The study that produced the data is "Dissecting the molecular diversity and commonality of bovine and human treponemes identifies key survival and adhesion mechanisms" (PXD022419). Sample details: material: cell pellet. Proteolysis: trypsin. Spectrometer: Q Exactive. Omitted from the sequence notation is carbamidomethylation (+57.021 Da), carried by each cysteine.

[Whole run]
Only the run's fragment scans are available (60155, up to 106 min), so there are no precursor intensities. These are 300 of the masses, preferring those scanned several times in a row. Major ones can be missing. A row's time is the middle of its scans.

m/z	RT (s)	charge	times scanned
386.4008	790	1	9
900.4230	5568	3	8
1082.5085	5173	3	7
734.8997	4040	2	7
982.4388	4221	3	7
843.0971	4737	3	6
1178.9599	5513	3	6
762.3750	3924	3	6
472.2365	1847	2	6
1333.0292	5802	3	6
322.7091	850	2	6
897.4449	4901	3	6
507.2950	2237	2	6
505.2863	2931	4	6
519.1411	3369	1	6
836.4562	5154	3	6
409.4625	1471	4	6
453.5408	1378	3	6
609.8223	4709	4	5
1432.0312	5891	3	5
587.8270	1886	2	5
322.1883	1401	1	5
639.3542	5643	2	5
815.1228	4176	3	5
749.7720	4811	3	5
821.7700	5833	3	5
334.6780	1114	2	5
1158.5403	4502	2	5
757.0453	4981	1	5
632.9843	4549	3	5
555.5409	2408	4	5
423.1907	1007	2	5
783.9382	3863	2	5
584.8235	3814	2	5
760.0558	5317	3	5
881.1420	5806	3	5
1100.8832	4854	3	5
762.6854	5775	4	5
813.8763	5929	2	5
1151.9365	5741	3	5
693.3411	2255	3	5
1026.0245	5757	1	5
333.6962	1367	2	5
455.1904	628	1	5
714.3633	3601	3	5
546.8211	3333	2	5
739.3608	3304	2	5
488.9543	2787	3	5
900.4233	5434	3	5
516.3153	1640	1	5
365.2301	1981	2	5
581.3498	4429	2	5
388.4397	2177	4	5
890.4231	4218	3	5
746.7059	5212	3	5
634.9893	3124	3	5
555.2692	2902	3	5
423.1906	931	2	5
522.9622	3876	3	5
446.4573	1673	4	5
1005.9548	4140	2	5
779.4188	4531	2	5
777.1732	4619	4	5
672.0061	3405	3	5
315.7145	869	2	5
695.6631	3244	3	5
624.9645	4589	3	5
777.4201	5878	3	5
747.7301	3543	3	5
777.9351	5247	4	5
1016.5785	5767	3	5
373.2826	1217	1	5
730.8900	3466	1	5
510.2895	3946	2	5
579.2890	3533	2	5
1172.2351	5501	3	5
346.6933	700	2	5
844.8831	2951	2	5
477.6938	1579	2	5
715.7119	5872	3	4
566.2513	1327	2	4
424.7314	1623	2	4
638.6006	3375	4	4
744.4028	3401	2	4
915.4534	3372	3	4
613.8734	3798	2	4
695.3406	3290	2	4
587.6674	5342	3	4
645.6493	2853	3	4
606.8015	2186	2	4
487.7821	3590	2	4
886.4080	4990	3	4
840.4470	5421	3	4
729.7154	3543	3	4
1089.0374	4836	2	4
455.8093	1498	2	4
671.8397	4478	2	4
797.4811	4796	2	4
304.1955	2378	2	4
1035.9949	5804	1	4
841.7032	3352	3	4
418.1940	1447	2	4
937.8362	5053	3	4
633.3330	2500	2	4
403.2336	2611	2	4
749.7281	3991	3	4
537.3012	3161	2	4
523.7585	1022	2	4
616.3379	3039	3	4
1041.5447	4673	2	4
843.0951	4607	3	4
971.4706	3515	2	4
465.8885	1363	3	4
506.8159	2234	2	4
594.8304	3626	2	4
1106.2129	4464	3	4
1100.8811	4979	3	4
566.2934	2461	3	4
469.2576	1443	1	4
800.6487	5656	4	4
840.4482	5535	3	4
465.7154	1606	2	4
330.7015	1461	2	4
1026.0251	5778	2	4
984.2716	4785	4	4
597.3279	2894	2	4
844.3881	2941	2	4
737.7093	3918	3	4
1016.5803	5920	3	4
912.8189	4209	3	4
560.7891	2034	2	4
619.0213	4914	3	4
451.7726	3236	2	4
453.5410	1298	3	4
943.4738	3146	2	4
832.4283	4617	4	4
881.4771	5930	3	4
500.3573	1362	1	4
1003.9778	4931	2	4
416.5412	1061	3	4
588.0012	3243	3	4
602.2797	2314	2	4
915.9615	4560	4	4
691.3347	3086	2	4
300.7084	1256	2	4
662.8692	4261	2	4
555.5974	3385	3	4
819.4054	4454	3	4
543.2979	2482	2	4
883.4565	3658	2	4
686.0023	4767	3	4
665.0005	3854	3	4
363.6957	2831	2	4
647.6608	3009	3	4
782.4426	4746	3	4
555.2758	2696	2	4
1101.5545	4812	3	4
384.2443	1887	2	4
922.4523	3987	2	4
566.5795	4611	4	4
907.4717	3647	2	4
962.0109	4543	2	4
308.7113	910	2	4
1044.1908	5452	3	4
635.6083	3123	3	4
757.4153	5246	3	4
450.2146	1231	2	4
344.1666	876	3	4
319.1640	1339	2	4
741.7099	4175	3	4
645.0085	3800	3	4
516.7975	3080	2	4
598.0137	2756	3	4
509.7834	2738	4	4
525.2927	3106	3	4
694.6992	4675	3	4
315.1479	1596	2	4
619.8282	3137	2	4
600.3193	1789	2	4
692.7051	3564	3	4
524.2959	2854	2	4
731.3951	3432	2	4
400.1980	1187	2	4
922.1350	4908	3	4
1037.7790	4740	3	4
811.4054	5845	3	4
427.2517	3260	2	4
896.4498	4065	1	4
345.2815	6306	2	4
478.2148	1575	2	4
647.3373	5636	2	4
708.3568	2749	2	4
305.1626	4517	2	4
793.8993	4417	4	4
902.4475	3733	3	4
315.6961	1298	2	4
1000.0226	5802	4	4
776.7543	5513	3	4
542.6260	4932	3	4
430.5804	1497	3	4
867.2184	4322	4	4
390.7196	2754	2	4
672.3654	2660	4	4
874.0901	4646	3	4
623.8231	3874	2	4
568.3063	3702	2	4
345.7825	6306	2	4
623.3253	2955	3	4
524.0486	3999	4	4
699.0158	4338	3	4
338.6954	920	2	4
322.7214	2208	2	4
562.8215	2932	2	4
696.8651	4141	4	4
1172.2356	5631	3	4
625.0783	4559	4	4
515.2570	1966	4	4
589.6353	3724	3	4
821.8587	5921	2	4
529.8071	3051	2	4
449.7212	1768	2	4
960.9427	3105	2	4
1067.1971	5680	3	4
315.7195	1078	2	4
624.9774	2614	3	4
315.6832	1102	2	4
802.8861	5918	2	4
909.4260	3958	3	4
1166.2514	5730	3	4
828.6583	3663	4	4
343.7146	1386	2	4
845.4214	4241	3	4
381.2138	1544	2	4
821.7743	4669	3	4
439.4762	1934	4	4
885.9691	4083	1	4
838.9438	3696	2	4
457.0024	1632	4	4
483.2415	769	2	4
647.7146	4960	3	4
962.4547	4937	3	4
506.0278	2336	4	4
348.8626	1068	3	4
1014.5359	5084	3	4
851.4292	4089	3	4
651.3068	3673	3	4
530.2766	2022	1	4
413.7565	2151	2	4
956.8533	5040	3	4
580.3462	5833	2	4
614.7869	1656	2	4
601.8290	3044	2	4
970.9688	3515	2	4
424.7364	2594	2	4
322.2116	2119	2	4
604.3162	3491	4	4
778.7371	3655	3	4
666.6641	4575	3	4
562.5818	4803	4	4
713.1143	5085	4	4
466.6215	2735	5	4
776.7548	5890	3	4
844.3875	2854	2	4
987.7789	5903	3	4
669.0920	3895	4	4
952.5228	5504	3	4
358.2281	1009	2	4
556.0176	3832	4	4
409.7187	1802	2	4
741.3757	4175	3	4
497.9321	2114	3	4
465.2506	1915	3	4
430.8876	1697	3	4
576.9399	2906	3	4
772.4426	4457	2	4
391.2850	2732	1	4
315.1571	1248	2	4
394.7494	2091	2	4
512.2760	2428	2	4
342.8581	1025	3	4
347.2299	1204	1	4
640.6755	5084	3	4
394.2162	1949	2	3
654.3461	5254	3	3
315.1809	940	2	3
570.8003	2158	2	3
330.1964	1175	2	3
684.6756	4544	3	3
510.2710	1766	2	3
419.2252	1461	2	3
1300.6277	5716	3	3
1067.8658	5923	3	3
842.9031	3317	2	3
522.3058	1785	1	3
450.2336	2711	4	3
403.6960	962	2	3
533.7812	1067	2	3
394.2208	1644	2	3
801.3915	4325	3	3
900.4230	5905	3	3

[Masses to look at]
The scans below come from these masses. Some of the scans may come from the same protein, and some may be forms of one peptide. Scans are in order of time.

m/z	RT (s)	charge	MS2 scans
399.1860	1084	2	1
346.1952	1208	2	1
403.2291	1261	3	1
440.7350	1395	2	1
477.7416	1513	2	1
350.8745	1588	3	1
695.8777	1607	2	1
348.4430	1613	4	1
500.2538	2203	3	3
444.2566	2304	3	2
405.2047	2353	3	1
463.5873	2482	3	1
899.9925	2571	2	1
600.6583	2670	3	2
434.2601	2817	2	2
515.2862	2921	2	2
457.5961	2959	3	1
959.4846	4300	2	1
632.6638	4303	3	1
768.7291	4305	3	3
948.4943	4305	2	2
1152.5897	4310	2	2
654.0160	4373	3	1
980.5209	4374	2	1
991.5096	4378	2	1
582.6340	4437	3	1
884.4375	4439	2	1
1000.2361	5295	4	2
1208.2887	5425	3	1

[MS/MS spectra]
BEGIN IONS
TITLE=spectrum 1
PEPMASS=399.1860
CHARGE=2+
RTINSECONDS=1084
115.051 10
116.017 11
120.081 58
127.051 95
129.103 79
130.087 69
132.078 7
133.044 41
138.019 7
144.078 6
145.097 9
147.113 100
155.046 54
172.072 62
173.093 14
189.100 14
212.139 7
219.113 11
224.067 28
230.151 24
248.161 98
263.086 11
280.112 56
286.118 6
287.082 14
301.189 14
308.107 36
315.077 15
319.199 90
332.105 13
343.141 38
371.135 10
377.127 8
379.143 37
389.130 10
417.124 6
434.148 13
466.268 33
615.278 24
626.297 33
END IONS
Peptide: GNCFATK
Confidence: secure
Source protein: 4-phosphoerythronate dehydrogenase (pdxB, A0A0B7GX89, Treponema phagedenis)
Peak annotations:
- Imm-F, 120.081
- y1-H2O, 129.103
- y1-NH3, 130.087
- Imm-C(cam), 133.044
- a2, 144.078
- AT-CO internal, 145.097
- y1, 147.113
- b2-NH3, 155.046
- b2, 172.072
- AT internal, 173.093
- FA internal, 219.113
- y2-H2O, 230.151
- y2, 248.161
- CF-CO internal, 280.112
- y3-H2O, 301.189
- CF internal, 308.107
- b3-NH3, 315.077
- y3, 319.199
- b3, 332.105
- CFA internal, 379.143
- y4, 466.268
- y5, 626.297

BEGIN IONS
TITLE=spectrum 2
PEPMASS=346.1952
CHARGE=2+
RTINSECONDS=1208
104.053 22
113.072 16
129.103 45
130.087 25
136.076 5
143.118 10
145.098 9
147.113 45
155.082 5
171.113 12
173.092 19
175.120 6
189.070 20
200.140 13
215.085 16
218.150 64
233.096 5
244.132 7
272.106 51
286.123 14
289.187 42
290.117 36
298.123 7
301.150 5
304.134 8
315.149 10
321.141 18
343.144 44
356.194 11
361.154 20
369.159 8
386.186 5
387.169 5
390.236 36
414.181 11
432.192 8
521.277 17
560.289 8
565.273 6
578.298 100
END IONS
Peptide: IGMTAAK
Confidence: secure
Source protein: 4-phosphoerythronate dehydrogenase (pdxB, A0A0B7GX89, Treponema phagedenis)
Peak annotations:
- Imm-M, 104.053
- y1-H2O, 129.103
- y1-NH3, 130.087
- a2, 143.118
- TA-CO internal, 145.098
- y1, 147.113
- TA-H2O internal, 155.082
- b2, 171.113
- TA internal, 173.092
- GM internal, 189.070
- y2-H2O, 200.140
- MT-H2O internal, 215.085
- y2, 218.150
- MT internal, 233.096
- TAA internal, 244.132
- GMT-H2O internal, 272.106
- MTA-H2O internal, 286.123
- y3, 289.187
- GMT internal, 290.117
- MTA internal, 304.134
- GMTA internal, 361.154
- y4, 390.236
- y5, 521.277
- y6-H2O, 560.289
- y6, 578.298

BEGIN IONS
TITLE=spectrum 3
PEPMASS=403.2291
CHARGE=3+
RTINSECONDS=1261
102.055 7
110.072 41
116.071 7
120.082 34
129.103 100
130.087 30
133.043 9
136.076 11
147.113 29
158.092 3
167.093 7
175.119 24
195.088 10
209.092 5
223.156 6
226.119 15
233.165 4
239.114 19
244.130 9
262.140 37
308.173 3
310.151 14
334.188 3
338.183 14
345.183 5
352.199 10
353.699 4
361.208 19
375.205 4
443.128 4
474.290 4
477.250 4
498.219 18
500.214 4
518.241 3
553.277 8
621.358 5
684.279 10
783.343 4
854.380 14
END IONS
Peptide: TKDKNFIVDK
Confidence: secure
Source protein: 4-phosphoerythronate dehydrogenase (pdxB, A0A0B7GX89, Treponema phagedenis)
Peak annotations:
- Imm-F, 120.082
- y1-H2O, 129.103
- y1-NH3, 130.087
- y1, 147.113
- y2-H2O, 244.130
- y2, 262.140
- b3, 345.183
- y3, 361.208
- NFI internal, 375.205
- y4, 474.290
- y5, 621.358
Probable second peptide in the scan: ITHAVGECYR, charge 3, m/z 402.53; its peaks: y1 175.119, y2 338.183, b3 352.199, y5 684.279, y6 783.343, y7 854.380

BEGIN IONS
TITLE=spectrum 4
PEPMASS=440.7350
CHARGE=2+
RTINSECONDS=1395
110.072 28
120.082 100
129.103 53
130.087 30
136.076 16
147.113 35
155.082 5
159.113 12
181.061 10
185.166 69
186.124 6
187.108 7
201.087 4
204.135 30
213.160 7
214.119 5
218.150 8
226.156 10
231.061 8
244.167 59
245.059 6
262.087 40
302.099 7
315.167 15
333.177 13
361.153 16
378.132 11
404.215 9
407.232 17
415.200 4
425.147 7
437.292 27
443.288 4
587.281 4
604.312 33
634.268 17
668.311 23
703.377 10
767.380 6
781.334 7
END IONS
Peptide: LVNM[Oxidation]YPK
Confidence: secure
Source protein: 4-phosphoerythronate dehydrogenase (pdxB, A0A0B7GX89, Treponema phagedenis)
Peak annotations:
- y1-H2O, 129.103
- y1-NH3, 130.087
- Imm-Y, 136.076
- y1, 147.113
- a2, 185.166
- b2, 213.160
- y2-H2O, 226.156
- y2, 244.167
- VNM[Oxidation] internal, 361.153
- y3, 407.232
- y5-CH4SO, 604.312
- y5, 668.311
- y6-CH4SO, 703.377
- y6, 767.380

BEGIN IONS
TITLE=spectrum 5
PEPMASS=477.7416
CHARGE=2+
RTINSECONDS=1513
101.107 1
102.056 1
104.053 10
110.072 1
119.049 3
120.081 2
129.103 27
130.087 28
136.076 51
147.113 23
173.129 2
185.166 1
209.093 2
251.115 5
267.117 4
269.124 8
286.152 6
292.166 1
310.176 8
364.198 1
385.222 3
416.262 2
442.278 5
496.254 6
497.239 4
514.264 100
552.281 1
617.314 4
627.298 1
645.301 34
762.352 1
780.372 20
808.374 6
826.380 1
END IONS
Peptide: ERLDMYK
Confidence: secure
Source protein: 4-phosphoerythronate dehydrogenase (pdxB, A0A0B7GX89, Treponema phagedenis)
Peak annotations:
- Imm-K, 101.107
- a1, 102.056
- Imm-M, 104.053
- y1-H2O, 129.103
- y1-NH3, 130.087
- Imm-Y, 136.076
- y1, 147.113
- b2-NH3, 269.124
- b2, 286.152
- y2-H2O, 292.166
- y2, 310.176
- RLD internal, 385.222
- b4-H2O, 496.254
- b4-NH3, 497.239
- b4, 514.264
- b5-H2O, 627.298
- b5, 645.301
- a6, 780.372
- b6, 808.374

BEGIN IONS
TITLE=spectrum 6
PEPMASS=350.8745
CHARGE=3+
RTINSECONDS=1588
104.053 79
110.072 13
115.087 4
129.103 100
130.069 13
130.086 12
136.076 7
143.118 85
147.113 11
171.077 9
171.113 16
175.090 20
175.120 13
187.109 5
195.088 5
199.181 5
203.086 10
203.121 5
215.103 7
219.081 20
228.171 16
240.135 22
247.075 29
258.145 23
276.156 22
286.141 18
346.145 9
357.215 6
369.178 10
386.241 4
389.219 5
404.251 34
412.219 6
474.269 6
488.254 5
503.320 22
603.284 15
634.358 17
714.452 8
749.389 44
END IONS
Peptide: AAGHEVVVLR
Confidence: uncertain
Source protein: 4-phosphoerythronate dehydrogenase (pdxB, A0A0B7GX89, Treponema phagedenis), if the peptide is right
Peak annotations:
- Imm-H, 110.072
- a2, 115.087
- y1, 175.120
- y6, 714.452
Probable second peptide in the scan: MAVDMVKEK, charge 3, m/z 350.85; its peaks: y1 147.113, b2 203.086, y2 276.156, y3 404.251, y4 503.320, y5 634.358, y6 749.389

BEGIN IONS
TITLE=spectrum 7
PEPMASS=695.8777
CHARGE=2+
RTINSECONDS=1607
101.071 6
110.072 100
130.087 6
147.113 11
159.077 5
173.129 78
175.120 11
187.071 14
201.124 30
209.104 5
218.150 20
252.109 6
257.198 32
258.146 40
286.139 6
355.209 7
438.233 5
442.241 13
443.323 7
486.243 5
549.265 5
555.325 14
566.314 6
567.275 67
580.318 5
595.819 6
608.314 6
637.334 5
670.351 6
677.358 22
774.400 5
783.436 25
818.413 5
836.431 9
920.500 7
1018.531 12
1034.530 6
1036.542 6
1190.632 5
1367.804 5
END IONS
Peptide: TVGVNHIDISHAK
Confidence: secure
Source protein: 4-phosphoerythronate dehydrogenase (pdxB, A0A0B7GX89, Treponema phagedenis)
Peak annotations:
- Imm-H, 110.072
- y1-NH3, 130.087
- y1, 147.113
- a2, 173.129
- b2, 201.124
- HA internal, 209.104
- y2, 218.150
- NH internal, 252.109
- b3, 258.146
- y3, 355.209
- y4, 442.241
- y5, 555.325
- a6, 580.318
- y11^2, 595.819
- b6, 608.314
- y6, 670.351
- y7, 783.436
- b8-H2O, 818.413
- b8, 836.431
- y8, 920.500
- b10-H2O, 1018.531
- y9, 1034.530
- b10, 1036.542
- y11, 1190.632

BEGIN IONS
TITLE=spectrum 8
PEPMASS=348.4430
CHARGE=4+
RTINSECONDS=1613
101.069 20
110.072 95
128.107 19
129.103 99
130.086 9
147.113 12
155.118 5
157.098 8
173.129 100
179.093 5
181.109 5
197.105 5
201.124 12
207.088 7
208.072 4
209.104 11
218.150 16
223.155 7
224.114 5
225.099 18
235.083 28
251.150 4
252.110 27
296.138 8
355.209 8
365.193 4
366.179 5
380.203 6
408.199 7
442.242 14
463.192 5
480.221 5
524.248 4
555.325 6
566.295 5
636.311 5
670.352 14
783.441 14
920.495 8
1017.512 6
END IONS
The same neutral mass as scan 7, in a different charge state and at about the same time. The peaks in common include scan 7's y1, y2, y3, y4, y5, y6, y7 and y8.
Peptide: TVGVNHIDISHAK
Confidence: secure
Source protein: 4-phosphoerythronate dehydrogenase (pdxB, A0A0B7GX89, Treponema phagedenis)
Peak annotations:
- Imm-H, 110.072
- y1-H2O, 129.103
- y1-NH3, 130.086
- y1, 147.113
- VG internal, 157.098
- a2, 173.129
- HA-CO internal, 181.109
- SH-CO internal, 197.105
- b2, 201.124
- SH-H2O internal, 207.088
- HA internal, 209.104
- y2, 218.150
- HI-CO internal, 223.155
- NH-CO internal, 224.114
- SH internal, 225.099
- HI internal, 251.150
- NH internal, 252.110
- SHA internal, 296.138
- y3, 355.209
- NHI internal, 365.193
- HID internal, 366.179
- GVNH internal, 408.199
- y4, 442.242
- NHID internal, 480.221
- y5, 555.325
- y6, 670.352
- y7, 783.441
- y8, 920.495
- y9-NH3, 1017.512

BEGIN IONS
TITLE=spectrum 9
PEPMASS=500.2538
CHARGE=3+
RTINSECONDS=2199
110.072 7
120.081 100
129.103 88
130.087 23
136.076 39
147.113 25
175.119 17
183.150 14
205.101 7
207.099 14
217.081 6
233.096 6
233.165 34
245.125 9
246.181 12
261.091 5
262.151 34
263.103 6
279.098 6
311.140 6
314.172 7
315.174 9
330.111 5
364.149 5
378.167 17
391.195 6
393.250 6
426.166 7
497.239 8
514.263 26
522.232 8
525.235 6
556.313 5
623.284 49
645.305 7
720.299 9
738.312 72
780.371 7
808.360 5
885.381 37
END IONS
Relative to scan 5, the neutral mass is about 544.27 Da heavier. Shared peaks include that scan's b4, b5, b6 and y1.
Peptide: ERLDMYKEMGVK
Confidence: probable
Source protein: 4-phosphoerythronate dehydrogenase (pdxB, A0A0B7GX89, Treponema phagedenis)
Peak annotations:
- y1-H2O, 129.103
- y1-NH3, 130.087
- Imm-Y, 136.076
- y1, 147.113
- y2, 246.181
- b4-NH3, 497.239
- b4, 514.263
- b5, 645.305
- a6, 780.371
- b6, 808.360
Probable second peptide in the scan: IFDTMESR, charge 2, m/z 499.74; its peaks: y1 175.119, y2 262.151, y3 391.195, y4 522.232, y5 623.284, y6 738.312, y7 885.381

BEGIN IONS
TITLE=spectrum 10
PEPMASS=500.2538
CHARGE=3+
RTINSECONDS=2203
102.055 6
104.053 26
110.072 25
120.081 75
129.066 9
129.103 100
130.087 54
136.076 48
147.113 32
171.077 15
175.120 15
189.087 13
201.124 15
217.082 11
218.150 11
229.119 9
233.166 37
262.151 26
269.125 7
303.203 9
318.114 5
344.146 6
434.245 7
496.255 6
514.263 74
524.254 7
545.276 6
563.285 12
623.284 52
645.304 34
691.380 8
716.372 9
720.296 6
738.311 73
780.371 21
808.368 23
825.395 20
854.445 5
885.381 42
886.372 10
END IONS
The same precursor as scan 9 and at about the same time. Shared peaks include scan 9's b4, b5, b6 and y1.
Peptide: ERLDMYKEMGVK
Confidence: secure
Source protein: 4-phosphoerythronate dehydrogenase (pdxB, A0A0B7GX89, Treponema phagedenis)
Peak annotations:
- a1, 102.055
- Imm-M, 104.053
- y1-H2O, 129.103
- y1-NH3, 130.087
- Imm-Y, 136.076
- y1, 147.113
- b2-NH3, 269.125
- y3, 303.203
- EMG internal, 318.114
- y4, 434.245
- b4-H2O, 496.255
- b4, 514.263
- b8-H2O^2, 524.254
- y5-H2O, 545.276
- y5, 563.285
- b5, 645.304
- y6, 691.380
- a6, 780.371
- b6, 808.368
- y7, 854.445

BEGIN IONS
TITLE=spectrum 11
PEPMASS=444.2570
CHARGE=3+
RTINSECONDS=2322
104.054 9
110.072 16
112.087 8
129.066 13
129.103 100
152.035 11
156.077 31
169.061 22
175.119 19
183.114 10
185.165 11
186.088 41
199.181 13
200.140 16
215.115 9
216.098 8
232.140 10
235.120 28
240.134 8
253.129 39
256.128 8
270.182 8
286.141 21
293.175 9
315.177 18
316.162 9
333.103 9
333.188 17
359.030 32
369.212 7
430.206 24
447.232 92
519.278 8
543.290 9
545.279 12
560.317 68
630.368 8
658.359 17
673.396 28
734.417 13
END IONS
Peptide: MKEGVILINTGR
Confidence: secure
Source protein: 4-phosphoerythronate dehydrogenase (pdxB, A0A0B7GX89, Treponema phagedenis)
Peak annotations:
- Imm-M, 104.054
- Imm-R-NH3, 112.087
- y1, 175.119
- b3-H2O^2, 186.088
- y2-NH3, 215.115
- NT internal, 216.098
- y2, 232.140
- GVI internal, 270.182
- EGV internal, 286.141
- y3-H2O, 315.177
- y3-NH3, 316.162
- y3, 333.188
- y4-NH3, 430.206
- y4, 447.232
- y5-NH3, 543.290
- b5, 545.279
- y5, 560.317
- a6, 630.368
- b6, 658.359
- y6, 673.396

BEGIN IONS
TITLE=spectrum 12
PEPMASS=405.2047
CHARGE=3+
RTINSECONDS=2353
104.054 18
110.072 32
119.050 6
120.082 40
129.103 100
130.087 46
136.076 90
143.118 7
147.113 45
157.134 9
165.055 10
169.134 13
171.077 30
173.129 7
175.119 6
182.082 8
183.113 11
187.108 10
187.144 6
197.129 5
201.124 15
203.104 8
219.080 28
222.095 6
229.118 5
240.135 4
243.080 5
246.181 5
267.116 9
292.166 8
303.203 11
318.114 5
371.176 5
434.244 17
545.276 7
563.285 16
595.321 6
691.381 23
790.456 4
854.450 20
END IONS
Relative to scan 9, the neutral mass is about 285.15 Da lighter. The peaks in common include that scan's y1 and y2. Moved by the same mass: scan 9's b4 to 229.118 (b2 here).
Peptide: LDMYKEMGVK
Confidence: secure
Source protein: 4-phosphoerythronate dehydrogenase (pdxB, A0A0B7GX89, Treponema phagedenis)
Peak annotations:
- Imm-M, 104.054
- y1-H2O, 129.103
- y1-NH3, 130.087
- Imm-Y, 136.076
- y1, 147.113
- a2, 201.124
- b2, 229.118
- y2, 246.181
- YK internal, 292.166
- y3, 303.203
- EMG internal, 318.114
- y4, 434.244
- y5-H2O, 545.276
- y5, 563.285
- y6, 691.381
- y7, 854.450

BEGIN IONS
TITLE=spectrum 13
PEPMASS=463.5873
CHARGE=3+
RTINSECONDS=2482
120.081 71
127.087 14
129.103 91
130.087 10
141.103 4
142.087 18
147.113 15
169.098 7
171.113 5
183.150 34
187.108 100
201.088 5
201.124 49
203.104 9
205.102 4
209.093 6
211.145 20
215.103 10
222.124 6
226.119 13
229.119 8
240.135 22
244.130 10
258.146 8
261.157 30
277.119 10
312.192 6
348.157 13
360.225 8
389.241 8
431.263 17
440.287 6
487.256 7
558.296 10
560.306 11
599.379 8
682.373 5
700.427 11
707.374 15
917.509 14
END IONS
Peptide: DVEKPIFEAVNK
Confidence: secure
Source protein: 4-phosphoerythronate dehydrogenase (pdxB, A0A0B7GX89, Treponema phagedenis)
Peak annotations:
- Imm-F, 120.081
- y1-H2O, 129.103
- y1-NH3, 130.087
- y1, 147.113
- AV internal, 171.113
- PI-CO internal, 183.150
- a2, 187.108
- EA internal, 201.088
- VE-CO internal, 201.124
- PI internal, 211.145
- b2, 215.103
- VE internal, 229.119
- EK-H2O internal, 240.135
- y2-NH3, 244.130
- EK internal, 258.146
- y2, 261.157
- FE internal, 277.119
- FEA internal, 348.157
- y3, 360.225
- y4, 431.263
- PIFE internal, 487.256
- PIFEA internal, 558.296
- y5, 560.306
- b6, 682.373
- y6, 707.374
- y8, 917.509

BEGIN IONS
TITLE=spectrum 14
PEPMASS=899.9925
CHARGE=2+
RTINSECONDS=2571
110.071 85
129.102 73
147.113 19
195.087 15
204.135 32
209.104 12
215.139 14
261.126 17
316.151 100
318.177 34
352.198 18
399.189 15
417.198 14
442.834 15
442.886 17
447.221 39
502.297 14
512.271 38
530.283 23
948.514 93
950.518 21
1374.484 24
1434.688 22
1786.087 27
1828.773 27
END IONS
Peptide: SDIITLHAPYIKENGK
Confidence: favoured
Alternatives: SDITILHAPYIKENGK [outside chance]
Two adjacent residues could be the other way round.
Source protein: 4-phosphoerythronate dehydrogenase (pdxB, A0A0B7GX89, Treponema phagedenis), if the peptide is right
Peak annotations, taking the likeliest candidate:
- Imm-H, 110.071
- y1-H2O, 129.102
- y1, 147.113
- y2, 204.135
- HA internal, 209.104
- IT internal, 215.139
- PY internal, 261.126
- b3, 316.151
- y3, 318.177
- TLH internal, 352.198
- y4, 447.221
- b5-H2O, 512.271
- b5, 530.283
- b9, 948.514

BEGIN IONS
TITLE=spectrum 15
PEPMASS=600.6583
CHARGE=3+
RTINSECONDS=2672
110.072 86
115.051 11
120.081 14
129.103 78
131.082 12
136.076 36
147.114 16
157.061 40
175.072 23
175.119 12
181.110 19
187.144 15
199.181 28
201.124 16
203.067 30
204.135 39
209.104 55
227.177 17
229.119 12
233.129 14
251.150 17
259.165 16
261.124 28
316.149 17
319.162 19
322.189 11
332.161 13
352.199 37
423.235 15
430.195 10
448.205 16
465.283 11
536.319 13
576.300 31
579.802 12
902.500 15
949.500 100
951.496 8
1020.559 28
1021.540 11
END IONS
Peptide: SDIITLHAPYIKEN[Deamidated]GK
Confidence: secure
Source protein: 4-phosphoerythronate dehydrogenase (pdxB, A0A0B7GX89, Treponema phagedenis)
Peak annotations:
- Imm-H, 110.072
- y1-H2O, 129.103
- Imm-Y, 136.076
- y1, 147.114
- a2, 175.072
- HA-CO internal, 181.110
- II-CO internal, 199.181
- DI-CO internal, 201.124
- b2, 203.067
- y2, 204.135
- HA internal, 209.104
- II internal, 227.177
- DI internal, 229.119
- PY-CO internal, 233.129
- LH internal, 251.150
- PY internal, 261.124
- b3, 316.149
- y3, 319.162
- LHA internal, 322.189
- APY internal, 332.161
- TLH internal, 352.199
- TLHA internal, 423.235
- y4-H2O, 430.195
- y4, 448.205
- ITLH internal, 465.283
- y5, 576.300
- y8, 949.500

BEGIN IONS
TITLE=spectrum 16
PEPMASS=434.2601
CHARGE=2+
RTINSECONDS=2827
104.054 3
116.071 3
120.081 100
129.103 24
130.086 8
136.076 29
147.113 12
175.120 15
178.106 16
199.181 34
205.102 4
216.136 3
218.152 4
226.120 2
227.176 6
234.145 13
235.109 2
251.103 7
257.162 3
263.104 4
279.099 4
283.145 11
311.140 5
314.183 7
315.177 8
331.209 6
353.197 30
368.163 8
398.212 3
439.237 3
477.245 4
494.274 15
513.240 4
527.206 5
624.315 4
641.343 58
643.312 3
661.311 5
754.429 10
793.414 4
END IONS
Peptide: IIFYGVR
Confidence: secure
Source protein: 4-phosphoerythronate dehydrogenase (pdxB, A0A0B7GX89, Treponema phagedenis)
Peak annotations:
- Imm-F, 120.081
- Imm-Y, 136.076
- y1, 175.120
- a2, 199.181
- b2, 227.176
- y2-NH3, 257.162
- FY-CO internal, 283.145
- FY internal, 311.140
- y3-NH3, 314.183
- y3, 331.209
- FYG internal, 368.163
- y4-NH3, 477.245
- y4, 494.274
- y5-NH3, 624.315
- y5, 641.343
- y6, 754.429

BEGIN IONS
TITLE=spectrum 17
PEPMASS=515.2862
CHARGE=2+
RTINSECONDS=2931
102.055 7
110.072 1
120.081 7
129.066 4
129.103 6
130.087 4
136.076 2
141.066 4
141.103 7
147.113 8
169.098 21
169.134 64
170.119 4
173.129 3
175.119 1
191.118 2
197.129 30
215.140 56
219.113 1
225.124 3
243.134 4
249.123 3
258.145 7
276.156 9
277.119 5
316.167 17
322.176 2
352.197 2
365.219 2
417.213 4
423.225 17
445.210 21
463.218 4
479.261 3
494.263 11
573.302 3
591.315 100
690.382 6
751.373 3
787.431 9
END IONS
Peptide: ELPVPAFEK
Confidence: secure
Source protein: 4-phosphoerythronate dehydrogenase (pdxB, A0A0B7GX89, Treponema phagedenis)
Peak annotations:
- a1, 102.055
- Imm-F, 120.081
- y1-H2O, 129.103
- y1-NH3, 130.087
- PA-CO internal, 141.103
- y1, 147.113
- PA internal, 169.098
- PV-CO internal, 169.134
- AF-CO internal, 191.118
- PV internal, 197.129
- a2, 215.140
- AF internal, 219.113
- b2-H2O, 225.124
- b2, 243.134
- FE-CO internal, 249.123
- y2-H2O, 258.145
- y2, 276.156
- FE internal, 277.119
- PAF internal, 316.167
- b3-H2O, 322.176
- PVPA internal, 365.219
- y3, 423.225
- PAFE internal, 445.210
- y4, 494.263
- y5-H2O, 573.302
- y5, 591.315
- y6, 690.382
- y7, 787.431

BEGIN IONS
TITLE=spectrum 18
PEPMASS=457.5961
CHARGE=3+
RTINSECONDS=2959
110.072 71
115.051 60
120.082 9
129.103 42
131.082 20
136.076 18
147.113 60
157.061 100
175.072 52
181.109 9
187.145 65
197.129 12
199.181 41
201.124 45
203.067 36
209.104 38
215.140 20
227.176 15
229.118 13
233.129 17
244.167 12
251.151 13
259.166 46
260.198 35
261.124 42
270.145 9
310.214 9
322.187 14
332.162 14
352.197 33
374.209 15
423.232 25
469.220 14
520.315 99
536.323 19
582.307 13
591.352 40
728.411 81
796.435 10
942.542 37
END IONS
Relative to scan 15, the neutral mass is about 429.19 Da lighter. The peaks in common include scan 15's b2 and y1. Moved by the same mass: that scan's y8 to 520.315 (y4 here).
Peptide: SDIITLHAPYIK
Confidence: secure
Source protein: 4-phosphoerythronate dehydrogenase (pdxB, A0A0B7GX89, Treponema phagedenis)
Peak annotations:
- Imm-H, 110.072
- y1-H2O, 129.103
- Imm-Y, 136.076
- y1, 147.113
- a2, 175.072
- b2, 203.067
- y2, 260.198
- LHA internal, 322.187
- APY internal, 332.162
- TLH internal, 352.197
- PYI internal, 374.209
- HAPY internal, 469.220
- y4, 520.315
- y5, 591.352
- y6, 728.411
- y8, 942.542

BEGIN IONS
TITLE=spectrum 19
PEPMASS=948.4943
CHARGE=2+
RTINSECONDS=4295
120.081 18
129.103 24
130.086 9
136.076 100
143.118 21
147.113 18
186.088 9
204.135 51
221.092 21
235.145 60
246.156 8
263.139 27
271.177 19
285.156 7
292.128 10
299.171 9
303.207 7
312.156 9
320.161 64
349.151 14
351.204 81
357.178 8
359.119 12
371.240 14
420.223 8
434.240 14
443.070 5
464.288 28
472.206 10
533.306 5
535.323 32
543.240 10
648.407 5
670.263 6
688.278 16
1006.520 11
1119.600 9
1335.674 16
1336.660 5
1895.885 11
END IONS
Peptide: VYGAGIDTLDNEIAIFGK
Confidence: secure
Source protein: 4-phosphoerythronate dehydrogenase (pdxB, A0A0B7GX89, Treponema phagedenis)
Peak annotations:
- Imm-F, 120.081
- y1-H2O, 129.103
- y1-NH3, 130.086
- Imm-Y, 136.076
- y1, 147.113
- GAG internal, 186.088
- y2, 204.135
- YG internal, 221.092
- a2, 235.145
- b2, 263.139
- YGA internal, 292.128
- GAGI internal, 299.171
- b3, 320.161
- YGAG internal, 349.151
- y3, 351.204
- NEI internal, 357.178
- DNE internal, 359.119
- y4, 464.288
- LDNE internal, 472.206
- y5, 535.323
- y6, 648.407
- y9, 1006.520
- y10, 1119.600
- y12, 1335.674

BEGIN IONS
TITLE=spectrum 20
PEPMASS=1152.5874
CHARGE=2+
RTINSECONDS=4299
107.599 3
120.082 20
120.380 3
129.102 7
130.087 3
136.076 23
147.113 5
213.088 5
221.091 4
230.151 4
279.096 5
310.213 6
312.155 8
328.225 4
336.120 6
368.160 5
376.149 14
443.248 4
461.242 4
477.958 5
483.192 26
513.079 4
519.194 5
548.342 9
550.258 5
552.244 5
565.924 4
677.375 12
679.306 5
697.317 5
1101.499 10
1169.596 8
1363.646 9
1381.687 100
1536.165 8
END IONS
Peptide: FGYDLTLIPDYLTDEATTKK
Confidence: probable
Source protein: 4-phosphoerythronate dehydrogenase (pdxB, A0A0B7GX89, Treponema phagedenis)
Peak annotations:
- Imm-F, 120.082
- y1-H2O, 129.102
- y1-NH3, 130.087
- Imm-Y, 136.076
- y1, 147.113
- PD internal, 213.088
- GY internal, 221.091
- TK internal, 230.151
- YD internal, 279.096
- LTL-H2O internal, 310.213
- LTL internal, 328.225
- GYD internal, 336.120
- b3, 368.160
- PDY internal, 376.149
- DLTL internal, 443.248
- b4, 483.192
- y5, 548.342
- y6, 677.375
- b6-H2O, 679.306
- b6, 697.317
- y10, 1169.596
- y12, 1381.687

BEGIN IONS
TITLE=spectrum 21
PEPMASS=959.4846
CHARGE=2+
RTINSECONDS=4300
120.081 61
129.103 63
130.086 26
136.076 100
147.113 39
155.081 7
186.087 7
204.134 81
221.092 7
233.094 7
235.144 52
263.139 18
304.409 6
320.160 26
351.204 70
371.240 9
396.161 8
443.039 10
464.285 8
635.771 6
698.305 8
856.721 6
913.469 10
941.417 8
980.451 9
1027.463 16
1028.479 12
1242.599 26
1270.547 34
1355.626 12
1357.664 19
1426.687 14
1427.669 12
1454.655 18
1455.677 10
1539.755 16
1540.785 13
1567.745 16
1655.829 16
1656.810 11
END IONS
Relative to scan 19, the neutral mass is about 21.98 Da heavier. Recurring here: scan 19's b2, b3, y1, y2, y3 and y4. Moved by the same mass: scan 19's y12 to 1357.664.
Peptide: VYGAGIDTLDNEIAIFGK + a sodium ion in place of a proton (+21.982 Da) (site open)
Confidence: probable
Source protein: 4-phosphoerythronate dehydrogenase (pdxB, A0A0B7GX89, Treponema phagedenis)
Peak annotations:
- Imm-F, 120.081
- y1-H2O, 129.103
- y1-NH3, 130.086
- Imm-Y, 136.076
- y1, 147.113
- GAG internal, 186.087
- y2, 204.134
- YG internal, 221.092
- a2, 235.144
- b2, 263.139
- b3, 320.160
- y3, 351.204
- y4, 464.285
- b7, 698.305
- b10, 1027.463
- b12, 1270.547
- y12, 1357.664
- a14, 1426.687
- b14, 1454.655
- a15, 1539.755
- b15, 1567.745
- y16, 1655.829

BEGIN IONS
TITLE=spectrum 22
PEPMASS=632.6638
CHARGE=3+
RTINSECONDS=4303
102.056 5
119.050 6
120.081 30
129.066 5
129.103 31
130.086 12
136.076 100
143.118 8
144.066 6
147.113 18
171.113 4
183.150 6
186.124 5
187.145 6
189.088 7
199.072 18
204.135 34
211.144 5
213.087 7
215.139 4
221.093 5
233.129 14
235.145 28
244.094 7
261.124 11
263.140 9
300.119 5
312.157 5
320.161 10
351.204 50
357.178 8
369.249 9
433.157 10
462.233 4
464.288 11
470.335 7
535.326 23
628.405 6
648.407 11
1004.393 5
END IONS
The same neutral mass as scan 19, at another charge and at about the same time. Shared peaks include scan 19's b2, b3, y1, y2, y3, y4, y5 and y6.
Peptide: VYGAGIDTLDNEIAIFGK
Confidence: probable
Source protein: 4-phosphoerythronate dehydrogenase (pdxB, A0A0B7GX89, Treponema phagedenis)
Peak annotations:
- Imm-E, 102.056
- Imm-F, 120.081
- GA internal, 129.066
- y1-H2O, 129.103
- y1-NH3, 130.086
- Imm-Y, 136.076
- GI-CO internal, 143.118
- y1, 147.113
- GI internal, 171.113
- y2-H2O, 186.124
- TL-CO internal, 187.145
- y2, 204.135
- TL internal, 215.139
- YG internal, 221.093
- a2, 235.145
- NE internal, 244.094
- b2, 263.140
- b3, 320.161
- y3, 351.204
- NEI internal, 357.178
- y4, 464.288
- y5, 535.326
- y6, 648.407

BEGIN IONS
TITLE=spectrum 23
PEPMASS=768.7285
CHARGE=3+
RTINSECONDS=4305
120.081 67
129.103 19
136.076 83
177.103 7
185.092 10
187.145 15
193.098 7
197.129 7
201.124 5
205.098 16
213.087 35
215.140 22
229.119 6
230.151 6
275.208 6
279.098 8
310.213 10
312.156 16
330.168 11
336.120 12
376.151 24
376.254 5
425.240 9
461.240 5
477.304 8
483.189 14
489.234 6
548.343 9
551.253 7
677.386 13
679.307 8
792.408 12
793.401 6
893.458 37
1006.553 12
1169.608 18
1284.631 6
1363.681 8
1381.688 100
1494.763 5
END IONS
The same neutral mass as scan 20, in a different charge state and at about the same time. Shared peaks include scan 20's b4, y5, y6, y10 and y12.
Peptide: FGYDLTLIPDYLTDEATTKK
Confidence: secure
Source protein: 4-phosphoerythronate dehydrogenase (pdxB, A0A0B7GX89, Treponema phagedenis)
Peak annotations:
- Imm-F, 120.081
- y1-H2O, 129.103
- Imm-Y, 136.076
- a2, 177.103
- PD-CO internal, 185.092
- LT-CO internal, 187.145
- LT-H2O internal, 197.129
- DL-CO internal, 201.124
- b2, 205.098
- PD internal, 213.087
- LT internal, 215.140
- DL internal, 229.119
- y4-H2O^2, 230.151
- y2, 275.208
- YD internal, 279.098
- DLT-H2O internal, 312.156
- DLT internal, 330.168
- GYD internal, 336.120
- PDY internal, 376.151
- y3, 376.254
- y4, 477.304
- b4, 483.189
- IPDY internal, 489.234
- y5, 548.343
- y6, 677.386
- b6-H2O, 679.307
- y7, 792.408
- y8, 893.458
- y9, 1006.553
- y10, 1169.608
- y11, 1284.631
- y12-H2O, 1363.681
- y12, 1381.688
- y13, 1494.763

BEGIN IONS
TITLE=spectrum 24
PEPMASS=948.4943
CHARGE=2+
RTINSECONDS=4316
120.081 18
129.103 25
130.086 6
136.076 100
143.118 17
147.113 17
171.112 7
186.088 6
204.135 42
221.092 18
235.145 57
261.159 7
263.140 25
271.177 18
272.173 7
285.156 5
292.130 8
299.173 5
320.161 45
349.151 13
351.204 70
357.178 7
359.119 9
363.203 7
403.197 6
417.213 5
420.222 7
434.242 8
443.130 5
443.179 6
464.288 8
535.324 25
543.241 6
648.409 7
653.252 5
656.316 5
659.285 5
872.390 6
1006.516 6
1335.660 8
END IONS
Same precursor as scan 19 and at about the same time. Shared peaks include scan 19's b3, y1, y2, y3, y4, y5, y6 and y9.
Peptide: VYGAGIDTLDNEIAIFGK
Confidence: secure
Source protein: 4-phosphoerythronate dehydrogenase (pdxB, A0A0B7GX89, Treponema phagedenis)
Peak annotations:
- Imm-F, 120.081
- y1-H2O, 129.103
- y1-NH3, 130.086
- Imm-Y, 136.076
- GI-CO internal, 143.118
- y1, 147.113
- GI internal, 171.112
- GAG internal, 186.088
- y2, 204.135
- YG internal, 221.092
- a2, 235.145
- IF internal, 261.159
- b2, 263.140
- YGA internal, 292.130
- GAGI internal, 299.173
- b3, 320.161
- YGAG internal, 349.151
- y3, 351.204
- NEI internal, 357.178
- DNE internal, 359.119
- y4, 464.288
- y5, 535.324
- y6, 648.409
- y9, 1006.516

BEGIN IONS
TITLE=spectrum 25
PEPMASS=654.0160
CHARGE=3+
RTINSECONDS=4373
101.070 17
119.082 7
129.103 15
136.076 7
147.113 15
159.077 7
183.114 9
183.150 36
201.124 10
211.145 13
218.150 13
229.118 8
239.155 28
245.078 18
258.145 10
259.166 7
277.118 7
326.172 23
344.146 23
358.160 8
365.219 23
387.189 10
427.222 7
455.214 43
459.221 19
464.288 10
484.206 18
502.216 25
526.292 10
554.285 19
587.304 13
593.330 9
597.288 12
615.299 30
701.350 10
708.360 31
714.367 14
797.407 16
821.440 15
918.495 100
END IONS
Peptide: TGVEDIVTQVPIDEVFAK
Confidence: secure
Source protein: 4-phosphoerythronate dehydrogenase (pdxB, A0A0B7GX89, Treponema phagedenis)
Peak annotations:
- Imm-Q, 101.070
- y1-H2O, 129.103
- y1, 147.113
- b2, 159.077
- y3^2, 183.114
- PI-CO internal, 183.150
- y2-NH3, 201.124
- PI internal, 211.145
- y2, 218.150
- VE internal, 229.118
- ED internal, 245.078
- b3, 258.145
- PID internal, 326.172
- VED internal, 344.146
- EDI internal, 358.160
- y3, 365.219
- b4, 387.189
- PIDE internal, 455.214
- y4, 464.288
- b5-H2O, 484.206
- b5, 502.216
- PIDEV internal, 554.285
- a6, 587.304
- y5, 593.330
- b6-H2O, 597.288
- b6, 615.299
- PIDEVF internal, 701.350
- y6, 708.360
- b7, 714.367
- b8-H2O, 797.407
- y7, 821.440
- y8, 918.495

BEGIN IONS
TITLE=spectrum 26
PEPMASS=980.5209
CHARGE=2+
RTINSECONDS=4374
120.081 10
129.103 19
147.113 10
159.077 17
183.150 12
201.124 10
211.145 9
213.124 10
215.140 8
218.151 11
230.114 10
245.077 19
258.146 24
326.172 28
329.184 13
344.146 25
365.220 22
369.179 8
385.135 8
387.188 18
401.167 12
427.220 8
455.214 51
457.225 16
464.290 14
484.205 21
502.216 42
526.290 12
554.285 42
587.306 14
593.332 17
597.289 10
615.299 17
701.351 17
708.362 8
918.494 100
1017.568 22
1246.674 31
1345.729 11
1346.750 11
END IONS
The same neutral mass as scan 25, at another charge and at about the same time. The peaks in common include that scan's b6, y1, y2, y3, y4, y5, y6 and y8.
Peptide: TGVEDIVTQVPIDEVFAK
Confidence: secure
Source protein: 4-phosphoerythronate dehydrogenase (pdxB, A0A0B7GX89, Treponema phagedenis)
Peak annotations:
- Imm-F, 120.081
- y1-H2O, 129.103
- y1, 147.113
- b2, 159.077
- PI-CO internal, 183.150
- y2-NH3, 201.124
- PI internal, 211.145
- y2, 218.151
- TQ internal, 230.114
- ED internal, 245.077
- b3, 258.146
- PID internal, 326.172
- VTQ internal, 329.184
- VED internal, 344.146
- y3, 365.220
- b4-H2O, 369.179
- b4, 387.188
- GVED internal, 401.167
- PIDE internal, 455.214
- y4, 464.290
- b5-H2O, 484.205
- b5, 502.216
- PIDEV internal, 554.285
- a6, 587.306
- y5, 593.332
- b6-H2O, 597.289
- b6, 615.299
- PIDEVF internal, 701.351
- y6, 708.362
- y8, 918.494
- y9, 1017.568
- y11, 1246.674
- y12, 1345.729

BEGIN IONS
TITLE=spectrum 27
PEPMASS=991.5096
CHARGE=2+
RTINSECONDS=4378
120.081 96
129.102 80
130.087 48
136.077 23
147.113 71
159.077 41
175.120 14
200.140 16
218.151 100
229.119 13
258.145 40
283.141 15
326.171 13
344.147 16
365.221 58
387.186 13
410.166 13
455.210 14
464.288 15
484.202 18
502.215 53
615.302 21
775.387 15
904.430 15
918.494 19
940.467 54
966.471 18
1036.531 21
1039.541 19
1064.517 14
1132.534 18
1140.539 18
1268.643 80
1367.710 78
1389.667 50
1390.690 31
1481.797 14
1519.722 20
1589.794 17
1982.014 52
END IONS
Peptide: unassigned

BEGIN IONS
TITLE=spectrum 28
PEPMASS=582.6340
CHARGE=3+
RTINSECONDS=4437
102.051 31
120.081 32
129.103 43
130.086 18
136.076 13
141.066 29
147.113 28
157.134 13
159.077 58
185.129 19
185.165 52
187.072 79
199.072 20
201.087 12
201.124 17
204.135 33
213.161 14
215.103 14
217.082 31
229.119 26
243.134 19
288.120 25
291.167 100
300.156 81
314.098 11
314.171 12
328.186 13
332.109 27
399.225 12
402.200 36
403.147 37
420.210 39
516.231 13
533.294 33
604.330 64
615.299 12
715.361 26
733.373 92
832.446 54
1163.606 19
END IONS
Peptide: GELVDTDALVEALESGK
Confidence: secure
Source protein: 4-phosphoerythronate dehydrogenase (pdxB, A0A0B7GX89, Treponema phagedenis)
Peak annotations:
- y1-H2O, 129.103
- y1-NH3, 130.086
- y1, 147.113
- AL-CO internal, 157.134
- a2, 159.077
- AL internal, 185.129
- LV-CO internal, 185.165
- b2, 187.072
- DT-H2O internal, 199.072
- EA internal, 201.087
- VE-CO internal, 201.124
- y2, 204.135
- LV internal, 213.161
- VD internal, 215.103
- DT internal, 217.082
- VE internal, 229.119
- EL internal, 243.134
- TDA internal, 288.120
- y3, 291.167
- b3, 300.156
- DTD-H2O internal, 314.098
- EAL internal, 314.171
- LVD internal, 328.186
- DTD internal, 332.109
- b4, 399.225
- y4-H2O, 402.200
- DTDA internal, 403.147
- y4, 420.210
- y5, 533.294
- y6, 604.330
- b6, 615.299
- y7-H2O, 715.361
- y7, 733.373
- y8, 832.446

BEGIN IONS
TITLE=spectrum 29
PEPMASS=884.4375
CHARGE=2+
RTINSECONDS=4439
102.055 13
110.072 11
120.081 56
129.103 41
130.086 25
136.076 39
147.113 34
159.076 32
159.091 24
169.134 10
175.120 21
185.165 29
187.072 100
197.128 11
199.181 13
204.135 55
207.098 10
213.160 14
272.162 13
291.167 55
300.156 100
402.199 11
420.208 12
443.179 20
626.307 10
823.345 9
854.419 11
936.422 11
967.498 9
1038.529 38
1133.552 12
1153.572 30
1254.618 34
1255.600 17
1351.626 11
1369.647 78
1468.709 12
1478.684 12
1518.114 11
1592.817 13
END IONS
Against scan 28, the neutral mass is about 21.98 Da heavier. Recurring here: that scan's b2, b3, y1, y2, y3 and y4. Shifted by that mass: that scan's y8 to 854.419.
Peptide: GELVDTDALVEALESGK, carrying a sodium ion in place of a proton (+21.982 Da) at an undetermined site
Confidence: probable
Source protein: 4-phosphoerythronate dehydrogenase (pdxB, A0A0B7GX89, Treponema phagedenis)
Peak annotations:
- Imm-E, 102.055
- y1-H2O, 129.103
- y1-NH3, 130.086
- y1, 147.113
- a2, 159.076
- LV-CO internal, 185.165
- b2, 187.072
- y2, 204.135
- LV internal, 213.160
- a3, 272.162
- y3, 291.167
- b3, 300.156
- y4-H2O, 402.199
- y4, 420.208
- y8, 854.419
- y9, 967.498
- y10, 1038.529
- y11, 1153.572
- y12, 1254.618
- y13-H2O, 1351.626
- y13, 1369.647
- y14, 1468.709

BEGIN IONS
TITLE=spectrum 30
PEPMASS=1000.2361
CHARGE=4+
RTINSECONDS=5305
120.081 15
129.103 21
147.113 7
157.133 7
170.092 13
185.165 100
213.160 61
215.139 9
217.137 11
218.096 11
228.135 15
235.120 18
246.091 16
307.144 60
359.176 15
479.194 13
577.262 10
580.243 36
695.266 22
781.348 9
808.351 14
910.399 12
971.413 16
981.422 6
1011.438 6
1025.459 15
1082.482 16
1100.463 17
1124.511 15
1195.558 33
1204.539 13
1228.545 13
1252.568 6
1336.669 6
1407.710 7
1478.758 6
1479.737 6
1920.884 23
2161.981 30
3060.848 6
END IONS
Peptide: VIITPHVGSSTDEAALNMIETSFENLKEYLDTGDCK
Confidence: probable
Source protein: 4-phosphoerythronate dehydrogenase (pdxB, A0A0B7GX89, Treponema phagedenis)
Peak annotations:
- Imm-F, 120.081
- y1-H2O, 129.103
- y1, 147.113
- a2, 185.165
- b2, 213.160
- IT internal, 215.139
- NM-CO internal, 218.096
- LN internal, 228.135
- PH internal, 235.120
- NM internal, 246.091
- y2, 307.144
- LNM internal, 359.176
- y4, 479.194
- y5, 580.243
- y6, 695.266
- y7, 808.351
- y8, 971.413
- y9, 1100.463
- y10, 1228.545
- b13, 1336.669
- b14, 1407.710
- b15, 1478.758
- y18, 2161.981

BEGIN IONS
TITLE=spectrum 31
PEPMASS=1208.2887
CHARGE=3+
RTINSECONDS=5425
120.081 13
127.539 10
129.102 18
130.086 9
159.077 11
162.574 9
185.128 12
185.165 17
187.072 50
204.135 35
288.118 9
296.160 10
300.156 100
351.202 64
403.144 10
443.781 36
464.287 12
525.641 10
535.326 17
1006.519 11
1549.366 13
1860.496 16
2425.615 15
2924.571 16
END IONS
Against scan 19, the neutral mass is about 1726.87 Da heavier. Recurring here: that scan's y2, y3, y4, y5 and y9.
Peptide: GELVDTDALVEALESGKVYGAGIDTLDNEIAIFGK
Confidence: uncertain
Source protein: 4-phosphoerythronate dehydrogenase (pdxB, A0A0B7GX89, Treponema phagedenis), if the peptide is right
Peak annotations:
- Imm-F, 120.081
- y1-H2O, 129.102
- y1-NH3, 130.086
- a2, 159.077
- AL internal, 185.128
- b2, 187.072
- y2, 204.135
- TDA internal, 288.118
- b3, 300.156
- y3, 351.202
- DTDA internal, 403.144
- y4, 464.287
- y5, 535.326
- y9, 1006.519

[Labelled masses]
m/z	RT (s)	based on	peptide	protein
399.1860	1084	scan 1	GNCFATK	pdxB
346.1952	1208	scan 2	IGMTAAK	pdxB
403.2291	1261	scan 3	TKDKNFIVDK	pdxB
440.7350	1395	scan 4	LVNM[Oxidation]YPK	pdxB
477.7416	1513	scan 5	ERLDMYK	pdxB
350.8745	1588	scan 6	AAGHEVVVLR (uncertain)	pdxB, if the peptide is right
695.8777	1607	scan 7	TVGVNHIDISHAK	pdxB
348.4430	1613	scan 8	TVGVNHIDISHAK	pdxB
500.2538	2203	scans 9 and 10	ERLDMYKEMGVK	pdxB
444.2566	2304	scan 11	MKEGVILINTGR	pdxB
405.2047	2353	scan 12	LDMYKEMGVK	pdxB
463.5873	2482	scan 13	DVEKPIFEAVNK	pdxB
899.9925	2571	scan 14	SDIITLHAPYIKENGK (uncertain)	pdxB, if the peptide is right
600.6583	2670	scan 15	SDIITLHAPYIKEN[Deamidated]GK	pdxB
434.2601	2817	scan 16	IIFYGVR	pdxB
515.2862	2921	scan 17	ELPVPAFEK	pdxB
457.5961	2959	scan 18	SDIITLHAPYIK	pdxB
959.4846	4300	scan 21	VYGAGIDTLDNEIAIFGK, carrying a sodium ion in place of a proton (+21.982 Da) at an undetermined site	pdxB
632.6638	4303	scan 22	VYGAGIDTLDNEIAIFGK	pdxB
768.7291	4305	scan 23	FGYDLTLIPDYLTDEATTKK	pdxB
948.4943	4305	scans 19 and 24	VYGAGIDTLDNEIAIFGK	pdxB
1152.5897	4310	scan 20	FGYDLTLIPDYLTDEATTKK	pdxB
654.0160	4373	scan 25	TGVEDIVTQVPIDEVFAK	pdxB
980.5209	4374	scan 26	TGVEDIVTQVPIDEVFAK	pdxB
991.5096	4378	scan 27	unknown	-
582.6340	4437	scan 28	GELVDTDALVEALESGK	pdxB
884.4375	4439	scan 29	GELVDTDALVEALESGK plus a sodium ion in place of a proton (+21.982 Da), site not determined	pdxB
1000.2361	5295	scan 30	VIITPHVGSSTDEAALNMIETSFENLKEYLDTGDCK	pdxB
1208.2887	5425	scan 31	GELVDTDALVEALESGKVYGAGIDTLDNEIAIFGK (uncertain)	pdxB, if the peptide is right

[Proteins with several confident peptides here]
- Scans 1, 2, 3, 4, 5, 7, 8, 9, 10, 11, 12, 13, 15, 16, 17, 18, 19, 20, 21, 22, 23, 24, 25, 26, 28, 29 and 30: 19 peptides of 4-phosphoerythronate dehydrogenase (pdxB, A0A0B7GX89, Treponema phagedenis). These scans cover residues 3-21, 23-42, 53-71, 77-89, 128-137, 157-163, 181-214, 224-270 and 276-327 of its 331 residues. Scans 6, 14 and 31 may belong here too.